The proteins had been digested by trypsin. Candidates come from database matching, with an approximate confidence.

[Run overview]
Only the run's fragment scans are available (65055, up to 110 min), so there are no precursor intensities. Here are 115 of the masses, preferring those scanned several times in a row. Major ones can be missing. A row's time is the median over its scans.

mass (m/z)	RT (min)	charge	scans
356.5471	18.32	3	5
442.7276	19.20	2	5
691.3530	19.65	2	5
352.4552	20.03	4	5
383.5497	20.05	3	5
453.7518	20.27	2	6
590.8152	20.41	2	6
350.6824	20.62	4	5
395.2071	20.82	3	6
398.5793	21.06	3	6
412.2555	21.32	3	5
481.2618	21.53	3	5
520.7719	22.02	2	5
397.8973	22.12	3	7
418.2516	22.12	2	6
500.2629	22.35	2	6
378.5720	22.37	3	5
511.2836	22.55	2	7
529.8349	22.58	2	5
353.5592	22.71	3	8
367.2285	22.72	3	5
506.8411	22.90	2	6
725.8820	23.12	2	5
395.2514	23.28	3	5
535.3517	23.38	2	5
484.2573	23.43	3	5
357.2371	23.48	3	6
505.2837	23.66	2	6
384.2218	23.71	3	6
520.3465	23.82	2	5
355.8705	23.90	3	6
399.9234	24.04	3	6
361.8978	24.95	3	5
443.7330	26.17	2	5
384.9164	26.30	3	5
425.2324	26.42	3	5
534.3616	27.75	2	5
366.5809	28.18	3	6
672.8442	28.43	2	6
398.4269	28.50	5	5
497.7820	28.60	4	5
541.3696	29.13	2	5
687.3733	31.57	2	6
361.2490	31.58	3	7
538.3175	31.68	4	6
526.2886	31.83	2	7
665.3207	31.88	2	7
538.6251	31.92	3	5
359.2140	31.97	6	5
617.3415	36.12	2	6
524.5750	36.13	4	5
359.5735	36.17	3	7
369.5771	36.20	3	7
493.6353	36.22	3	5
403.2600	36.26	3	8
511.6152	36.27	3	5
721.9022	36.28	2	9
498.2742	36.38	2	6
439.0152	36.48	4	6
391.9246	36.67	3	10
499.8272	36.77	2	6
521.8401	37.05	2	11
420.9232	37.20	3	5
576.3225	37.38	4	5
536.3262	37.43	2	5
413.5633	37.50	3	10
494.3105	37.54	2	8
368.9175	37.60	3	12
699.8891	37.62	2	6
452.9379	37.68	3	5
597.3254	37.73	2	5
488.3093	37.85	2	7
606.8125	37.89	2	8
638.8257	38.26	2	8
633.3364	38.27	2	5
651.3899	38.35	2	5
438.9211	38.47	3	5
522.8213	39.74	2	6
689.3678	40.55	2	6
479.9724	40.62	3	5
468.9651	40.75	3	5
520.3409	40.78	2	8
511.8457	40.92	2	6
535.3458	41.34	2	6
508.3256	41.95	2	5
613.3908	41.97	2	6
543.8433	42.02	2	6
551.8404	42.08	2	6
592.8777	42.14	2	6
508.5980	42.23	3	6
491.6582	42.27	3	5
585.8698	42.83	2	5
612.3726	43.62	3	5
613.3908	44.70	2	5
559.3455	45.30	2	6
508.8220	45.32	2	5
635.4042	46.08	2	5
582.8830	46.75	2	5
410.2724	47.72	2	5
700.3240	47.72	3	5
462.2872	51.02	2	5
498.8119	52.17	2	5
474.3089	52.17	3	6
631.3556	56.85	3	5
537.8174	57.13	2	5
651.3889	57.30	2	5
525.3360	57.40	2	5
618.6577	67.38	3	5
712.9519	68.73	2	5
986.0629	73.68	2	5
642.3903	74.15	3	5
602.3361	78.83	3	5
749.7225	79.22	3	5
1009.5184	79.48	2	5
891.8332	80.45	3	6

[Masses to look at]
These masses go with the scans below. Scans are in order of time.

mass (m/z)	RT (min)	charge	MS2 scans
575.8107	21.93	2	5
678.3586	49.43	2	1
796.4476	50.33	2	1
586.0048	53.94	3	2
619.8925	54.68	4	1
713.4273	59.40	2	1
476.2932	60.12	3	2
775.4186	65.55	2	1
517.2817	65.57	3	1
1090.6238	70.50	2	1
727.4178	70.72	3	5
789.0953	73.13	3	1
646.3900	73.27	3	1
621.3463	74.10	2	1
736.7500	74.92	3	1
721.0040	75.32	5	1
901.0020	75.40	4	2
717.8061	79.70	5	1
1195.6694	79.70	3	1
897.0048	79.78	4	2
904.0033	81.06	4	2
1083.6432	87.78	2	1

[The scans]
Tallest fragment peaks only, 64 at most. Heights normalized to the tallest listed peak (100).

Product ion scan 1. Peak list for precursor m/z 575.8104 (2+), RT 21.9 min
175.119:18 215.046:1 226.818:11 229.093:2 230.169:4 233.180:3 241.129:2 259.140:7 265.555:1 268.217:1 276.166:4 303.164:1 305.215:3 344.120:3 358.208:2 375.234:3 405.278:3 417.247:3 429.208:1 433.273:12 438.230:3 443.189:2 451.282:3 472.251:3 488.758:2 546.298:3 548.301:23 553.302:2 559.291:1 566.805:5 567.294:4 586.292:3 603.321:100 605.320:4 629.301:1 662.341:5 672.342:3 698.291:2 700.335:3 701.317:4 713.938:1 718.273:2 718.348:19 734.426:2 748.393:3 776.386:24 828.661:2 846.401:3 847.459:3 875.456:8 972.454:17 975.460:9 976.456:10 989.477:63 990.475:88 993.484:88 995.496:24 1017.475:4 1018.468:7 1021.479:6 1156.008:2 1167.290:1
Peak labels: 175.119 y1, 229.093 internal GGN, 259.140 y2-NH3, 276.166 y2, 305.215 whole tag, 344.120 internal N[+0.9840]GGN, 358.208 y3-NH3, 375.234 y3, 405.278 a1, 433.273 b1, 472.251 y4-NH3, 546.298 y5, 548.301 b2, 566.805 precursor-H2O++, 567.294 precursor-NH3++, 586.292 y6-NH3, 603.321 y6, 605.320 b3, 662.341 b4, 700.335 y7-H2O, 701.317 y7-NH3, 718.348 y7, 748.393 a5, 776.386 b5, 847.459 a6, 875.456 b6
Best match: [+304.2071]-QN[+0.9840]GGNVTR
Assignment confidence: near certain, 99%

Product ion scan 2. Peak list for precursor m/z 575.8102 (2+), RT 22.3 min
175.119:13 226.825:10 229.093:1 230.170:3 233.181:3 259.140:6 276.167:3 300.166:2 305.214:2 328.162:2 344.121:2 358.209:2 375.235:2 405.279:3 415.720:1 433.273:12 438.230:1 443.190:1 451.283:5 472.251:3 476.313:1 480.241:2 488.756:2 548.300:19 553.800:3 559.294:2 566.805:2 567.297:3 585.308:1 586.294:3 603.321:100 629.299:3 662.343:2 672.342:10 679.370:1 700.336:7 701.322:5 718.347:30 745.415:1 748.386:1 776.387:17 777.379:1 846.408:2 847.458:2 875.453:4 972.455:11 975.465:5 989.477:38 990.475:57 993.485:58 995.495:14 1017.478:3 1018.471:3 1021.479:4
Same precursor as scan 1 and at about the same time. Shared peaks include scan 1's b4, b5, b6, y1, y2, y3, y6 and y7.
Peak labels: 175.119 y1, 229.093 internal GGN, 259.140 y2-NH3, 276.167 y2, 305.214 whole tag, 328.162 internal GGNV, 344.121 internal N[+0.9840]GGN, 358.209 y3-NH3, 375.235 y3, 405.279 a1, 433.273 b1, 472.251 y4-NH3, 548.300 b2, 566.805 precursor-H2O++, 567.297 precursor-NH3++, 585.308 y6-H2O, 586.294 y6-NH3, 603.321 y6, 662.343 b4, 700.336 y7-H2O, 701.322 y7-NH3, 718.347 y7, 748.386 a5, 776.387 b5, 847.458 a6, 875.453 b6
Best match: [+304.2071]-QN[+0.9840]GGNVTR
Assignment confidence: near certain, 99%

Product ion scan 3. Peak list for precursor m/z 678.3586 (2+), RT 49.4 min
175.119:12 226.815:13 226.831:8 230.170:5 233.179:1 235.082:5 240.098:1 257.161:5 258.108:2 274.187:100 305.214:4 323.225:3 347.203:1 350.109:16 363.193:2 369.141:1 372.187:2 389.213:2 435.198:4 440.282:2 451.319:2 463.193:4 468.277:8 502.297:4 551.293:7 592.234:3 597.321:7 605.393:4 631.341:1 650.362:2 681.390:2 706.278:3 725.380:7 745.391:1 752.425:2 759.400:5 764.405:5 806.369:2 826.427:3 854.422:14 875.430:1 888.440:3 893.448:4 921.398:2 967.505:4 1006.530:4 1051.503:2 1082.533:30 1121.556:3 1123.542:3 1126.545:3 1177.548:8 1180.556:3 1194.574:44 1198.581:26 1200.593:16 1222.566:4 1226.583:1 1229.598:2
Peak labels: 175.119 y1, 240.098 internal EQ-H2O, 257.161 y2-NH3, 258.108 internal EQ, 274.187 y2, 305.214 whole tag, 372.187 y3-NH3, 389.213 y3, 440.282 a1, 468.277 b1, 502.297 y4, 597.321 b2, 631.341 y5, 725.380 b3, 759.400 y6, 826.427 a4, 854.422 b4, 888.440 y7, 967.505 b5, 1082.533 b6
Best match: [+304.2071]-YEQEIDVR
Assignment confidence: near certain, 99%

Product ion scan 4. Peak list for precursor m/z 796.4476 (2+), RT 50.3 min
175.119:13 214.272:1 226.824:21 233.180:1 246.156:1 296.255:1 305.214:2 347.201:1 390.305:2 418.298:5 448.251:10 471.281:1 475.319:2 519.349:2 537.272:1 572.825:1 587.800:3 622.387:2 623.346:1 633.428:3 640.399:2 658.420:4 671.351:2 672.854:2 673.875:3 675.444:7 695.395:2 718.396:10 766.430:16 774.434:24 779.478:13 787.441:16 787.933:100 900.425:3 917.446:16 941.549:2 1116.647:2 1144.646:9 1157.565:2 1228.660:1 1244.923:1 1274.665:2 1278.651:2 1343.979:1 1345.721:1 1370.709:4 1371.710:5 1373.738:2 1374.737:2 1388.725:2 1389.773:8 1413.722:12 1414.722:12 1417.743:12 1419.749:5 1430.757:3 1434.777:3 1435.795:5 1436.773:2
Peak labels: 175.119 y1, 246.156 y2, 305.214 whole tag, 347.201 y3, 390.305 a1, 418.298 b1, 448.251 y4, 471.281 b5-NH3++, 519.349 b2, 537.272 y9++, 572.825 b7++, 587.800 y10++, 623.346 b8++, 658.420 b3-NH3, 673.875 b9++, 675.444 b3, 787.441 precursor-H2O++, 787.933 precursor-NH3++, 900.425 y8-NH3, 917.446 y8, 941.549 b5-NH3, 1116.647 a7, 1144.646 b7, 1157.565 y10-NH3, 1228.660 b8-NH3
Best match: [+304.2071]-LTRPWGETTAR
Assignment confidence: near certain, 99%

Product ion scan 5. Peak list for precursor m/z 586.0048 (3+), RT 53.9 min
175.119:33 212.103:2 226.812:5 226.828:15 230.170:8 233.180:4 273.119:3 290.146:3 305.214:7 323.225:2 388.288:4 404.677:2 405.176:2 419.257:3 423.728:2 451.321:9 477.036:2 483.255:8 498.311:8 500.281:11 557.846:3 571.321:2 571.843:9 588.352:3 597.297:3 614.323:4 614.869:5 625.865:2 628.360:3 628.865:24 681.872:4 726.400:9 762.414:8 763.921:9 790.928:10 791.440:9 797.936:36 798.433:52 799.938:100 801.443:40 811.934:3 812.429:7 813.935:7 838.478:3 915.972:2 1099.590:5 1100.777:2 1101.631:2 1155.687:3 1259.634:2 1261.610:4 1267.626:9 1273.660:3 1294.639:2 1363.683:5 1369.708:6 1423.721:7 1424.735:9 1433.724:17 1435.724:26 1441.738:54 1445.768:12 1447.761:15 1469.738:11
Peak labels: 175.119 y1, 273.119 y2-NH3, 290.146 y2, 305.214 whole tag, 419.257 b1, 483.255 y4-NH3, 498.311 b4++, 500.281 y4, 571.843 b5++, 588.352 y7-H2O++, 597.297 y5-NH3, 614.323 y5, 625.865 y8++, 628.865 b6++, 791.440 b9++
Best match: [+304.2071]-NSGK[+304.2071]FNPLDR
Assignment confidence: near certain, 99%

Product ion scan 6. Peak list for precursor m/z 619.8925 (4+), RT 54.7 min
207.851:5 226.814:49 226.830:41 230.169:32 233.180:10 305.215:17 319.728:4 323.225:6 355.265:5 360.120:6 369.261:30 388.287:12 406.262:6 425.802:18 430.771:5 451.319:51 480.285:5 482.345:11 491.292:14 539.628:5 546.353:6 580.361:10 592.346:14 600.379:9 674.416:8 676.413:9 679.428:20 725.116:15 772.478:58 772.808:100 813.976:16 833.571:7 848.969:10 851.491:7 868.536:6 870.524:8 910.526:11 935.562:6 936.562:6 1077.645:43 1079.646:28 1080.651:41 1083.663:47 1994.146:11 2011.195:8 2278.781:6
Peak labels: 305.215 whole tag, 369.261 b1++, 425.802 b2++, 451.319 y1, 482.345 b3++, 580.361 y2, 679.428 y3, 813.976 y9++, 833.571 b2-NH3, 870.524 y10++
Best match: [+304.2071]-K[+304.2071]IIGEESK[+304.2071]VEK[+304.2071]
Assignment confidence: near certain, 99%

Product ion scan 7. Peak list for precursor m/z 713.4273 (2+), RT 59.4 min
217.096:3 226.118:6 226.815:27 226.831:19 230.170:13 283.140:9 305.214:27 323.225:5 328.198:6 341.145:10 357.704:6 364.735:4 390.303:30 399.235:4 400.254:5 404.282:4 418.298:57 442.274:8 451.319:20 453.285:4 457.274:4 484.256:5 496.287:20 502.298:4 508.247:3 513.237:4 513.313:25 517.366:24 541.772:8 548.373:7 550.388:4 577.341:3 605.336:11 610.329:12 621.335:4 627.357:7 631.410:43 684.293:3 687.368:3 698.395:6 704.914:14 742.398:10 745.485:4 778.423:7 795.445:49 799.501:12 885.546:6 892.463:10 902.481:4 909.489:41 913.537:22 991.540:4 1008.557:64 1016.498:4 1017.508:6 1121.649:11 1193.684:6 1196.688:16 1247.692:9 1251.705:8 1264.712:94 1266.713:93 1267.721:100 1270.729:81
Peak labels: 226.118 internal PAG, 283.140 internal NPA, 305.214 whole tag, 328.198 y3-NH3, 390.303 a1, 399.235 y4-NH3, 418.298 b1, 496.287 y5-NH3, 513.313 y5, 517.366 b2, 610.329 y6-NH3, 627.357 y6, 631.410 b3, 698.395 y7, 704.914 precursor-NH3++, 778.423 y8-NH3, 795.445 y8, 799.501 b5, 885.546 a6, 892.463 y9-NH3, 909.489 y9, 913.537 b6, 991.540 y10-NH3, 1008.557 y10
Best match: [+304.2071]-IVNPANPAGLR
Assignment confidence: near certain, 99%

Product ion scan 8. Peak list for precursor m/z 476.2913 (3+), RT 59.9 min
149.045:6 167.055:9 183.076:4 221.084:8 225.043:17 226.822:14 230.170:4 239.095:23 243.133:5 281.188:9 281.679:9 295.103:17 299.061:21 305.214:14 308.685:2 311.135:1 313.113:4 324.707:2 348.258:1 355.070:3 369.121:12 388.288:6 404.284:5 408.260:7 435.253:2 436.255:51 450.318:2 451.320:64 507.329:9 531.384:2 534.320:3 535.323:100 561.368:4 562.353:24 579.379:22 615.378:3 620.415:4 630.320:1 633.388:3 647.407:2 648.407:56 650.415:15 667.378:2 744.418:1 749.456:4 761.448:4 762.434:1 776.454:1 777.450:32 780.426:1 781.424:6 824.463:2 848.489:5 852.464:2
Peak labels: 243.133 internal LE, 281.679 y2-NH3++, 305.214 whole tag, 408.260 a1, 436.255 b1, 451.320 y1, 507.329 a2, 535.323 b2, 561.368 y2-H2O, 562.353 y2-NH3, 579.379 y2, 620.415 a3, 633.388 y3-NH3, 648.407 b3, 650.415 y3, 749.456 a4, 761.448 y4-H2O, 762.434 y4-NH3, 777.450 b4, 848.489 b5
Best match: [+304.2071]-MVLEAQK[+304.2071]
Assignment confidence: near certain, 99%

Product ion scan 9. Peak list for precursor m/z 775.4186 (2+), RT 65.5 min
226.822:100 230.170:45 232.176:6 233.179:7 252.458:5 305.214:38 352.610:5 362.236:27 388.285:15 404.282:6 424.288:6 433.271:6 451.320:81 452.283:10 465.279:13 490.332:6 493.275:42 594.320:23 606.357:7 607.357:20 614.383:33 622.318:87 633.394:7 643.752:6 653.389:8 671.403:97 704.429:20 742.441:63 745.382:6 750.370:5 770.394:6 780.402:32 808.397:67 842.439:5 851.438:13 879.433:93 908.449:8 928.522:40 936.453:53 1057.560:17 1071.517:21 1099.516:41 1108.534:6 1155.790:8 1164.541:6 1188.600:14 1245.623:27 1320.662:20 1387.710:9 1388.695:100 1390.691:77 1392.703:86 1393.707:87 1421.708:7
Peak labels: 305.214 whole tag, 362.236 b1, 451.320 y1, 465.279 a2, 493.275 b2, 594.320 a3, 614.383 y2, 622.318 b3, 653.389 y3-H2O, 671.403 y3, 742.441 y4, 780.402 a4, 808.397 b4, 851.438 a5, 879.433 b5, 928.522 y5, 936.453 b6, 1057.560 y6, 1071.517 a7, 1099.516 b7, 1188.600 y7
Best match: [+304.2071]-GMEWAGYK[+304.2071]
Assignment confidence: near certain, 99%

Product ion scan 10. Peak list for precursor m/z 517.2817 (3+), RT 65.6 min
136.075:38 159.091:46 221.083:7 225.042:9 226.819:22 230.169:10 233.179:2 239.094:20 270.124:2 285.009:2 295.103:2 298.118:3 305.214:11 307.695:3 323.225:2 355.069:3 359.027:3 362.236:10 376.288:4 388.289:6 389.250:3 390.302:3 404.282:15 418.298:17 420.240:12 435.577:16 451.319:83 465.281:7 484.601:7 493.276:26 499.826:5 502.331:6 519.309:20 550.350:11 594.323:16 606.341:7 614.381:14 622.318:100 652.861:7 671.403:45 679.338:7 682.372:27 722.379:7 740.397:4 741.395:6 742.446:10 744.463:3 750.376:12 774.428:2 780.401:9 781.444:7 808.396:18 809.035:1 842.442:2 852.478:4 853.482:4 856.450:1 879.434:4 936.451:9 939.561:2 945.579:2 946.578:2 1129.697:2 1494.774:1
Same neutral mass as scan 9, in a different charge state and at about the same time. Shared peaks include scan 9's b3, b4, b5, b6, y1, y2, y3 and y4.
Peak labels: 136.075 Y immonium, 159.091 W immonium, 305.214 whole tag, 307.695 y2++, 362.236 b1, 451.319 y1, 465.281 a2, 493.276 b2, 594.323 a3, 614.381 y2, 622.318 b3, 671.403 y3, 742.446 y4, 780.401 a4, 808.396 b4, 879.434 b5, 936.451 b6
Best match: [+304.2071]-GMEWAGYK[+304.2071]
Assignment confidence: near certain, 99%

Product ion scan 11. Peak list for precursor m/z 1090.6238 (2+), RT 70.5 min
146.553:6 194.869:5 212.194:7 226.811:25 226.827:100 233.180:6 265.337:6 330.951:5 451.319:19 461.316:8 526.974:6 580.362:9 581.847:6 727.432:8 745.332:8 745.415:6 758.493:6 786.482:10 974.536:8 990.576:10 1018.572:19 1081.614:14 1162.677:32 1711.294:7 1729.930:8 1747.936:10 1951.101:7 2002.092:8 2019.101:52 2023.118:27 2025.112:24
Peak labels: 451.319 y1, 461.316 b1, 580.362 y2, 581.847 y7++, 727.432 y3, 786.482 b4, 990.576 a6, 1018.572 b6, 1081.614 precursor-H2O++, 1162.677 y7, 1729.930 b12
Best match: [+304.2071]-RVPETMPPQLFEK[+304.2071]
Assignment confidence: near certain, 99%

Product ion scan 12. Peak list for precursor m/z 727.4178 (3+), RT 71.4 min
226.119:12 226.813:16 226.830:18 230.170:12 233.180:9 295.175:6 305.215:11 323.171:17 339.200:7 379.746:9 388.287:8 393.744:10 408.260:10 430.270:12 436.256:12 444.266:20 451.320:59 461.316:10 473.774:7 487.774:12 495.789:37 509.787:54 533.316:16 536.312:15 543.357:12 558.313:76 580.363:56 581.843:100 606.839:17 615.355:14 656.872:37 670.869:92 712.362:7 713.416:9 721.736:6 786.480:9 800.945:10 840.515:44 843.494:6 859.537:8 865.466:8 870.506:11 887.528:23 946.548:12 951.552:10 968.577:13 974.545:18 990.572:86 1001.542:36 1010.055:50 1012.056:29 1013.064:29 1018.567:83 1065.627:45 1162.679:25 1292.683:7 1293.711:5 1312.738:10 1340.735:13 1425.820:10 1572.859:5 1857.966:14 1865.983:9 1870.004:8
Same neutral mass as scan 11, at another charge. Shared peaks include that scan's b1, b4, b6, y1, y2, y7 and y7++.
Peak labels: 226.119 internal PQ, 305.215 whole tag, 323.171 internal PPQ, 339.200 internal PQL, 393.744 b4++, 436.256 internal PPQL, 444.266 b5++, 451.320 y1, 461.316 b1, 509.787 b6++, 533.316 y6++, 543.357 b2-NH3, 558.313 b7++, 580.363 y2, 581.843 y7++, 606.839 b8++, 670.869 b9++, 712.362 internal PPQLFE, 721.736 precursor-NH3+++, 786.480 b4, 800.945 b11++, 840.515 y4, 859.537 a5, 865.466 b12++, 870.506 b5-NH3, 887.528 b5, 951.552 y5-NH3, 968.577 y5, 990.572 a6, 1001.542 b6-NH3, 1018.567 b6, 1065.627 y6, 1162.679 y7, 1293.711 y8, 1312.738 a9, 1340.735 b9
Best match: [+304.2071]-RVPETMPPQLFEK[+304.2071]
Assignment confidence: near certain, 99%

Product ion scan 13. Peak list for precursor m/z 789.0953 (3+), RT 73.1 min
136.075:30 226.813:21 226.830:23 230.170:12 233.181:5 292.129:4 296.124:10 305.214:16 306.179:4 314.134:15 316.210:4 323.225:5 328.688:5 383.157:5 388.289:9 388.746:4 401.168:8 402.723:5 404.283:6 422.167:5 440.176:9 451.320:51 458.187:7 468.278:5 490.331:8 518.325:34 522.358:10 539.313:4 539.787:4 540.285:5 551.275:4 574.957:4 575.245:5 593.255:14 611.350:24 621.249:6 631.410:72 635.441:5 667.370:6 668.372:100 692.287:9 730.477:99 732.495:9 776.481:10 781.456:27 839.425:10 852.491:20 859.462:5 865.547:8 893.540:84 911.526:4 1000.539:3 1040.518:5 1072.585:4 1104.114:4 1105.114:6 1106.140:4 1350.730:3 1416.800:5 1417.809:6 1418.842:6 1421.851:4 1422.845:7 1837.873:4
Peak labels: 136.075 Y immonium, 292.129 internal GYA, 296.124 internal PTD-H2O, 305.214 whole tag, 306.179 y2++, 314.134 internal PTD, 401.168 internal PTDS, 451.320 y1, 458.187 internal PTDSG, 490.331 a3, 518.325 b3, 611.350 y2, 621.249 internal PTDSGY, 631.410 b4, 668.372 y3, 730.477 b5, 781.456 y4, 852.491 y5, 865.547 a6, 893.540 b6, 1072.585 y7, 1350.730 b11
Best match: [+304.2071]-GGVIVYPTDSGYALGC[+57.0215]K[+304.2071]
Assignment confidence: near certain, 99%

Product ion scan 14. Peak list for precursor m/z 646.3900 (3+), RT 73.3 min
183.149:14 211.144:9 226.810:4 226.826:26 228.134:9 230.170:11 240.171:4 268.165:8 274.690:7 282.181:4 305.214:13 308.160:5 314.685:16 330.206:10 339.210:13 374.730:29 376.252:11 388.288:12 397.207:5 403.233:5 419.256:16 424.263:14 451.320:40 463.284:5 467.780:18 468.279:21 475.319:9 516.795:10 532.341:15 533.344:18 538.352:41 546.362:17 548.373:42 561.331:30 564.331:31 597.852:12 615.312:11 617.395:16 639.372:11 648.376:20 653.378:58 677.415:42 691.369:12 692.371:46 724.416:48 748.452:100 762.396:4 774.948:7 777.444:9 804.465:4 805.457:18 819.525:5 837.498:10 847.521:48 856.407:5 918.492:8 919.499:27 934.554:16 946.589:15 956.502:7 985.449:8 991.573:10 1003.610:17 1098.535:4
Peak labels: 183.149 internal PL-CO, 211.144 internal PL, 268.165 internal GPL, 282.181 internal PLA, 305.214 whole tag, 397.207 internal PLAD, 419.256 y5++, 451.320 y1, 463.284 b2, 467.780 y6++, 468.279 y6++ M+1, 538.352 y2, 564.331 b3, 653.378 y3, 677.415 b4, 724.416 y4, 748.452 b5, 819.525 a6, 837.498 y5, 847.521 b6, 934.554 y6, 946.589 b7, 991.573 y7, 1003.610 b8
Best match: [+304.2071]-SATIAVVGPLADSK[+304.2071]
Assignment confidence: near certain, 99%
Probable co-eluting peptide: [+304.2071]-AQGMINLMDNPK[+304.2071], 3+, precursor 647.36. Ions: 548.373 y2, 561.331 b3, 692.371 b4, 777.444 y4, 805.457 b5, 919.499 b6

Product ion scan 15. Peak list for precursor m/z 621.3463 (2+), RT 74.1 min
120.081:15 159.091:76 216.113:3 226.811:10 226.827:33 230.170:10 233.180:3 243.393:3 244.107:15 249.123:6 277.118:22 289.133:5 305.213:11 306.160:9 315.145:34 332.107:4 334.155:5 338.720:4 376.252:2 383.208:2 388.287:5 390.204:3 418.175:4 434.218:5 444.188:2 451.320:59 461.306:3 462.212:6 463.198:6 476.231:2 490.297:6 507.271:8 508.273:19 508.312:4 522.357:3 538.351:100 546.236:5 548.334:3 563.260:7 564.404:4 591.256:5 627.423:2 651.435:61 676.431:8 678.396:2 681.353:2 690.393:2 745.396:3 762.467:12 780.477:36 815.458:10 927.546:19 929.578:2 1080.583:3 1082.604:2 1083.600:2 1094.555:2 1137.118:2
Peak labels: 120.081 F immonium, 159.091 W immonium, 216.113 internal GW-CO, 244.107 internal GW, 249.123 internal FE-CO, 277.118 internal FE, 305.213 whole tag, 306.160 internal WF-CO, 315.145 b3, 334.155 internal WF, 390.204 internal FEL, 434.218 a4, 451.320 y1, 462.212 b4, 463.198 internal WFE, 538.351 y2, 563.260 a5, 591.256 b5, 651.435 y3, 762.467 y4-H2O, 780.477 y4, 927.546 y5
Best match: AGWFELSK[+304.2071]
Assignment confidence: near certain, 99%

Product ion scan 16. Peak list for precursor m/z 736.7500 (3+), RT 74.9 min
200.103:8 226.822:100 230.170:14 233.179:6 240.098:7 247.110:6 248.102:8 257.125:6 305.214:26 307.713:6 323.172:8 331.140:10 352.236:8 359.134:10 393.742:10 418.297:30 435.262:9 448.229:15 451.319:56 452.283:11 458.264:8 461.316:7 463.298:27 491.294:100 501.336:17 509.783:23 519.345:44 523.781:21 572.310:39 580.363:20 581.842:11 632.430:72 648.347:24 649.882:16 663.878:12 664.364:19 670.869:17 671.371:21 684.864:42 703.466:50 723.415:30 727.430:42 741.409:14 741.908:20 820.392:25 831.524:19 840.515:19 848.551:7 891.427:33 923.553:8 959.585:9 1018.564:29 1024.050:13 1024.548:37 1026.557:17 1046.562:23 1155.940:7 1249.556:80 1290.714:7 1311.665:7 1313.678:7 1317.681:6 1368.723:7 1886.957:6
Relative to scan 11, the neutral mass is about 28.00 Da heavier. Recurring here: scan 11's b1, y1, y2, y3 and y7++. Moved by the same mass: scan 11's b6 to 1046.562.
Peak labels: 305.214 whole tag, 323.172 internal PPQ, 393.742 b4++, 451.319 y1, 458.264 b5++, 461.316 b1, 523.781 b6++, 572.310 b7++, 580.363 y2, 581.842 y7++, 684.864 b9++, 727.430 y3, 741.409 b10++, 741.908 b10++ M+1, 840.515 y4, 1018.564 a6, 1046.562 b6, 1368.723 b9
Best match: [+304.2071]-RVPET[+27.9949]MPPQLFEK[+304.2071]
Assignment confidence: very likely, 90%

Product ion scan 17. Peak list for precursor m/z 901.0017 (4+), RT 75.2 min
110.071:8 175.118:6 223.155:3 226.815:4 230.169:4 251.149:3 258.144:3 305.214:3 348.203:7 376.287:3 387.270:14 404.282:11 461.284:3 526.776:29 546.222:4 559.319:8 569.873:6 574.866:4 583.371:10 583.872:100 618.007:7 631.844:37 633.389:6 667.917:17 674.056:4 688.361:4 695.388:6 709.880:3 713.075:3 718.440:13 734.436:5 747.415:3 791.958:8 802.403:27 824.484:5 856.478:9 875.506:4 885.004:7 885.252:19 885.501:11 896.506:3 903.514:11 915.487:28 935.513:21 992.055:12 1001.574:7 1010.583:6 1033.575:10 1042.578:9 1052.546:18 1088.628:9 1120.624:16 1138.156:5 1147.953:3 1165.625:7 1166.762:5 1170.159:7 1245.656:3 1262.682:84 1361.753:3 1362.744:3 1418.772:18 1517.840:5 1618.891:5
Peak labels: 110.071 H immonium, 175.118 y1, 223.155 internal LH-CO, 251.149 internal LH, 258.144 internal TVG, 305.214 whole tag, 348.203 internal PLH, 376.287 a1, 387.270 y3, 404.282 b1, 461.284 internal PLHI, 526.776 y9++, 546.222 internal PATM[+15.9949]E, 559.319 y5, 574.866 b6-H2O++, 583.872 b6++, 631.844 y11++, 633.389 b4, 667.917 b8++, 688.361 y6, 718.440 b9++, 734.436 b5, 791.958 b10++, 802.403 y7, 856.478 b11++, 885.004 precursor-CH4SO++++, 885.252 precursor-CH4SO++++ M+1, 885.501 precursor-CH4SO++++ M+2, 896.506 precursor-H2O++++, 915.487 y8, 935.513 b13++, 992.055 b14++, 1033.575 b15-H2O++, 1042.578 b15++, 1052.546 y9, 1120.624 b17++, 1165.625 y10, 1170.159 b18++, 1245.656 y11-NH3, 1262.682 y11, 1361.753 y12, 1418.772 y13, 1517.840 y14, 1618.891 y15
Best match: [+304.2071]-VTGATK[+304.2071]PATM[+15.9949]ETGLTVGVPLHINEGDVLR
Assignment confidence: near certain, 99%

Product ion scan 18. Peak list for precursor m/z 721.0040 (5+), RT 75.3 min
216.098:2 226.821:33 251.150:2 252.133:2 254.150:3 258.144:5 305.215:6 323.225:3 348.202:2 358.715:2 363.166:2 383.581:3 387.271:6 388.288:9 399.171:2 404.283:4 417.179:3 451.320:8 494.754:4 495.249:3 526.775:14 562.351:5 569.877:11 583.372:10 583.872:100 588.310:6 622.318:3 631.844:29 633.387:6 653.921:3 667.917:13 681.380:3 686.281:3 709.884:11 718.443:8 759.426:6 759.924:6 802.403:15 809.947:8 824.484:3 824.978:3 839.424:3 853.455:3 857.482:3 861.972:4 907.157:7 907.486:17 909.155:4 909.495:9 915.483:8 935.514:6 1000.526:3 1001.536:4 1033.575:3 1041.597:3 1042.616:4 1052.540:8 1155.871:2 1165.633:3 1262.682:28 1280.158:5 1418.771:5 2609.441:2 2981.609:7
Same neutral mass as scan 17, in a different charge state and at about the same time. The peaks in common include scan 17's y7, y8, y9, y9++, y10, y11, y11++ and y13.
Peak labels: 251.150 internal LH, 254.150 internal GVP, 258.144 internal TVG, 305.215 whole tag, 348.202 internal PLH, 387.271 y3, 404.283 b1, 417.179 internal PATM[+15.9949], 526.775 y9++, 562.351 b3, 583.872 b6++, 631.844 y11++, 633.387 b4, 667.917 b8++, 681.380 y12++, 709.884 y13++, 718.443 b9++, 759.426 y14++, 759.924 y14++ M+1, 802.403 y7, 809.947 y15++, 857.482 y16-H2O++, 915.483 y8, 935.514 b13++, 1001.536 y19-NH3++, 1033.575 b15-H2O++, 1052.540 y9, 1165.633 y10, 1262.682 y11, 1418.771 y13
Best match: [+304.2071]-VTGATK[+304.2071]PATM[+15.9949]ETGLTVGVPLHINEGDVLR
Assignment confidence: near certain, 99%

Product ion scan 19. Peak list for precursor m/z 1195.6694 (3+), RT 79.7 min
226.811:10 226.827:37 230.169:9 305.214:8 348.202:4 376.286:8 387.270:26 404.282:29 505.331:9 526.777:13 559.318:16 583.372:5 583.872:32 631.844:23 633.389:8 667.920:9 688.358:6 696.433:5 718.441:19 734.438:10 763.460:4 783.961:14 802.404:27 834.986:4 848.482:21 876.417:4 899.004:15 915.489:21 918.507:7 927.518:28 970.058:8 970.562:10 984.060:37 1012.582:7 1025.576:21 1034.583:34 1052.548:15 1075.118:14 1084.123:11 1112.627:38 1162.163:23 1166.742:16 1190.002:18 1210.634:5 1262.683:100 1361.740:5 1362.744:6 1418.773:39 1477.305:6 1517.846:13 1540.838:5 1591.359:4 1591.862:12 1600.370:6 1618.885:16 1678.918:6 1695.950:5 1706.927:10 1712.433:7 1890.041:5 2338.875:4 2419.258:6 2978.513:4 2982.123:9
Against scan 17, this peptide measures about 15.99 Da lighter. Shared peaks include that scan's y9, y9++, y11, y11++, y12, y13, y14 and y15. Shifted by that mass, divided by the ion's charge: scan 17's b10++ to 783.961, b11++ to 848.482, b13++ to 927.518, b14++ to 984.060, b15++ to 1034.583.
Peak labels: 305.214 whole tag, 348.202 internal PLH, 376.286 a1, 387.270 y3, 404.282 b1, 505.331 b2, 526.777 y9++, 559.318 y5, 583.872 b6++, 631.844 y11++, 633.389 b4, 667.920 b8++, 688.358 y6, 718.441 b9++, 734.438 b5, 783.961 b10++, 802.404 y7, 848.482 b11++, 899.004 b12++, 915.489 y8, 918.507 b13-H2O++, 927.518 b13++, 984.060 b14++, 1025.576 b15-H2O++, 1034.583 b15++, 1052.548 y9, 1075.118 b16-H2O++, 1084.123 b16++, 1112.627 b17++, 1162.163 b18++, 1166.742 b6, 1190.002 precursor-NH3+++, 1262.683 y11, 1361.740 y12, 1362.744 y12 M+1, 1418.773 y13, 1517.846 y14, 1540.838 y27++, 1591.359 y28++, 1591.862 y28++ M+1, 1618.885 y15, 1678.918 b11-NH3, 1695.950 b11, 1890.041 y18, 2419.258 y23
Best match: [+304.2071]-VTGATK[+304.2071]PATMETGLTVGVPLHINEGDVLR
Assignment confidence: near certain, 99%

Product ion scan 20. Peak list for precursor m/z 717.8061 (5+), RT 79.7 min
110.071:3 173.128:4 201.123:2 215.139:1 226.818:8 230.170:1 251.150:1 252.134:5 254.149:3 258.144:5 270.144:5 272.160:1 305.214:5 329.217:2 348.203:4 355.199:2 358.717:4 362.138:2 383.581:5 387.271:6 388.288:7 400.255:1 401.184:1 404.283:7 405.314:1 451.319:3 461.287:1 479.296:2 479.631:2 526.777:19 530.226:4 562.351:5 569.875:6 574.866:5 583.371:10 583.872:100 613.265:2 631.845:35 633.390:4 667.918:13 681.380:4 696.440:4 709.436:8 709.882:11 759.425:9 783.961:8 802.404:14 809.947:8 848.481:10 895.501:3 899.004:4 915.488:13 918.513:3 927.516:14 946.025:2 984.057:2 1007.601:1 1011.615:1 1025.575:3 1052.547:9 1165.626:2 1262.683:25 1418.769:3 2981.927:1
The same neutral mass as scan 19, at another charge and at about the same time. The peaks in common include that scan's y3, y7, y8, y9, y9++, y11, y11++ and y13.
Peak labels: 110.071 H immonium, 173.128 internal TV-CO, 201.123 internal TV, 215.139 internal LT, 251.150 internal LH, 252.134 internal PAT-H2O, 254.149 internal GVP, 258.144 internal TVG, 270.144 internal PAT, 272.160 internal TGL, 305.214 whole tag, 348.203 internal PLH, 362.138 internal TME, 387.271 y3, 401.184 internal PATM, 404.283 b1, 461.287 internal PLHI, 526.777 y9++, 530.226 internal PATME, 562.351 b3, 574.866 b6-H2O++, 583.872 b6++, 631.845 y11++, 633.390 b4, 667.918 b8++, 681.380 y12++, 709.436 b9-H2O++, 759.425 y14++, 783.961 b10++, 802.404 y7, 809.947 y15++, 848.481 b11++, 899.004 b12++, 915.488 y8, 918.513 b13-H2O++, 927.516 b13++, 984.057 b14++, 1025.575 b15-H2O++, 1052.547 y9, 1165.626 y10, 1262.683 y11, 1418.769 y13
Best match: [+304.2071]-VTGATK[+304.2071]PATMETGLTVGVPLHINEGDVLR
Assignment confidence: near certain, 99%

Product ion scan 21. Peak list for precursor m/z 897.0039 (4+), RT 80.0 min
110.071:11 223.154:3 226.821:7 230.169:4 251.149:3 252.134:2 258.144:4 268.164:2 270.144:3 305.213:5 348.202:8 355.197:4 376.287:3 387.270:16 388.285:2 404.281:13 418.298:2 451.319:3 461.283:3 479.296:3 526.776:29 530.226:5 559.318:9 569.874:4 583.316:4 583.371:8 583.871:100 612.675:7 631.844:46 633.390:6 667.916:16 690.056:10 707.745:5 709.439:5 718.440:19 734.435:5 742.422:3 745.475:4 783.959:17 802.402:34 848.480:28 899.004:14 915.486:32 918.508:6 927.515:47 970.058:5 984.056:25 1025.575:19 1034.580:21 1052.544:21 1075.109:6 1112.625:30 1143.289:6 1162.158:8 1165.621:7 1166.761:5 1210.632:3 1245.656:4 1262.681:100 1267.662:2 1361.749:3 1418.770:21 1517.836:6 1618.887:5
Same neutral mass as scan 19, in a different charge state and at about the same time. Recurring here: that scan's y9, y9++, y11, y11++, y12, y13, y14 and y15.
Peak labels: 110.071 H immonium, 223.154 internal LH-CO, 251.149 internal LH, 252.134 internal PAT-H2O, 258.144 internal TVG, 270.144 internal PAT, 305.213 whole tag, 348.202 internal PLH, 376.287 a1, 387.270 y3, 404.281 b1, 461.283 internal PLHI, 526.776 y9++, 530.226 internal PATME, 559.318 y5, 583.316 y10++, 583.871 b6++, 631.844 y11++, 633.390 b4, 667.916 b8++, 709.439 b9-H2O++, 718.440 b9++, 734.435 b5, 783.959 b10++, 802.402 y7, 848.480 b11++, 899.004 b12++, 915.486 y8, 918.508 b13-H2O++, 927.515 b13++, 984.056 b14++, 1025.575 b15-H2O++, 1034.580 b15++, 1052.544 y9, 1075.109 b16-H2O++, 1112.625 b17++, 1162.158 b18++, 1165.621 y10, 1245.656 y11-NH3, 1262.681 y11, 1361.749 y12, 1418.770 y13, 1517.836 y14, 1618.887 y15
Best match: [+304.2071]-VTGATK[+304.2071]PATMETGLTVGVPLHINEGDVLR
Assignment confidence: near certain, 99%

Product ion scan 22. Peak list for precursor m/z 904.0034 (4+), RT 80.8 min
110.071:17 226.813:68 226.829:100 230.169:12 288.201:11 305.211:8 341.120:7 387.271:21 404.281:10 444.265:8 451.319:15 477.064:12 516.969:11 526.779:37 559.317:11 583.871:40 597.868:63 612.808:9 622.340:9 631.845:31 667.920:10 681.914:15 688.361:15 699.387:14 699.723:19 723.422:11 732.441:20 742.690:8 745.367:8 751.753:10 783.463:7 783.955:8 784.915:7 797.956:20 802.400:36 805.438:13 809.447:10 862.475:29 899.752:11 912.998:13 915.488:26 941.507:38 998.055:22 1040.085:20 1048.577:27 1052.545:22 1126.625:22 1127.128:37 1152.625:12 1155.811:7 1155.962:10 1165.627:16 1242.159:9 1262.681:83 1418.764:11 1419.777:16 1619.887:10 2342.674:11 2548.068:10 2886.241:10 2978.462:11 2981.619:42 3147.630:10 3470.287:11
Peak labels: 110.071 H immonium, 288.201 y2, 305.211 whole tag, 387.271 y3, 404.281 b1, 526.779 y9++, 559.317 y5, 597.868 b6++, 631.845 y11++, 681.914 b8++, 688.361 y6, 732.441 b9++, 797.956 b10++, 802.400 y7, 862.475 b11++, 899.752 precursor-NH3++++, 912.998 b12++, 915.488 y8, 941.507 b13++, 998.055 b14++, 1048.577 b15++, 1052.545 y9, 1126.625 b17++, 1127.128 b17++ M+1, 1165.627 y10, 1262.681 y11, 1418.764 y13, 1419.777 y13 M+1
Best match: [+304.2071]-VT[+27.9949]GATK[+304.2071]PATMETGLTVGVPLHINEGDVLR
Assignment confidence: toss-up, 40%
Alternative assignments: [+304.2071]-VTGAT[+27.9949]K[+304.2071]PATMETGLTVGVPLHINEGDVLR [toss-up, 40%]; [+304.2071]-VTGATK[+304.2071]PAT[+27.9949]METGLTVGVPLHINEGDVLR [long shot, 10%]
The peaks do not settle the modification site.

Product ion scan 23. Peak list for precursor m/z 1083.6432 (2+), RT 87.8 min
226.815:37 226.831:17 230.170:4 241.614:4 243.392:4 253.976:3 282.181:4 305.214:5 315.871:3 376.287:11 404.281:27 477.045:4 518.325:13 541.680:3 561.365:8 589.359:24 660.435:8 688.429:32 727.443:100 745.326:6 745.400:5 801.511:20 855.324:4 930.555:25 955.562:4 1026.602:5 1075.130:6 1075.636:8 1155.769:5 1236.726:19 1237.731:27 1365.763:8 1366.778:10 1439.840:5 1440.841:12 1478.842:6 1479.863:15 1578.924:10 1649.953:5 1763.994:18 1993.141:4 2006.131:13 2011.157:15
Peak labels: 282.181 internal PLA, 305.214 whole tag, 376.287 a1, 404.281 b1, 518.325 b2, 561.365 a3, 589.359 b3, 660.435 a4, 688.429 b4, 727.443 y7, 801.511 b5, 930.555 b6, 955.562 y9, 1026.602 y10, 1075.130 precursor-NH3++, 1075.636 precursor-NH3++ M+1, 1236.726 y12, 1237.731 y12 M+1, 1365.763 y13, 1366.778 y13 M+1, 1439.840 b11, 1478.842 y14
Best match: [+304.2071]-VNAVIEPLAIDGPALTIR
Assignment confidence: near certain, 99%

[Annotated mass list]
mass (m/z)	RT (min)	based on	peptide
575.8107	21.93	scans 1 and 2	[+304.2071]-QN[+0.9840]GGNVTR
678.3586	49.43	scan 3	[+304.2071]-YEQEIDVR
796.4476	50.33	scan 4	[+304.2071]-LTRPWGETTAR
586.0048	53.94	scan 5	[+304.2071]-NSGK[+304.2071]FNPLDR
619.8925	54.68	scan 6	[+304.2071]-K[+304.2071]IIGEESK[+304.2071]VEK[+304.2071]
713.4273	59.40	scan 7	[+304.2071]-IVNPANPAGLR
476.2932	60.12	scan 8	[+304.2071]-MVLEAQK[+304.2071]
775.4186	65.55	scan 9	[+304.2071]-GMEWAGYK[+304.2071]
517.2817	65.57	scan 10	[+304.2071]-GMEWAGYK[+304.2071]
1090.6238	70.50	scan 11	[+304.2071]-RVPETMPPQLFEK[+304.2071]
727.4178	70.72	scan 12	[+304.2071]-RVPETMPPQLFEK[+304.2071]
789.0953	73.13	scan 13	[+304.2071]-GGVIVYPTDSGYALGC[+57.0215]K[+304.2071]
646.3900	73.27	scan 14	[+304.2071]-SATIAVVGPLADSK[+304.2071]
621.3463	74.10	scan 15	AGWFELSK[+304.2071]
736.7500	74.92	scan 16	[+304.2071]-RVPET[+27.9949]MPPQLFEK[+304.2071]
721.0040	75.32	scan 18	[+304.2071]-VTGATK[+304.2071]PATM[+15.9949]ETGLTVGVPLHINEGDVLR
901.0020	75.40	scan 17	[+304.2071]-VTGATK[+304.2071]PATM[+15.9949]ETGLTVGVPLHINEGDVLR
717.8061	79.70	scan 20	[+304.2071]-VTGATK[+304.2071]PATMETGLTVGVPLHINEGDVLR
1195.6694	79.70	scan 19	[+304.2071]-VTGATK[+304.2071]PATMETGLTVGVPLHINEGDVLR
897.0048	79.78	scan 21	[+304.2071]-VTGATK[+304.2071]PATMETGLTVGVPLHINEGDVLR
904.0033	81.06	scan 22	[+304.2071]-VT[+27.9949]GATK[+304.2071]PATMETGLTVGVPLHINEGDVLR (site uncertain)
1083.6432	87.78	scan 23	[+304.2071]-VNAVIEPLAIDGPALTIR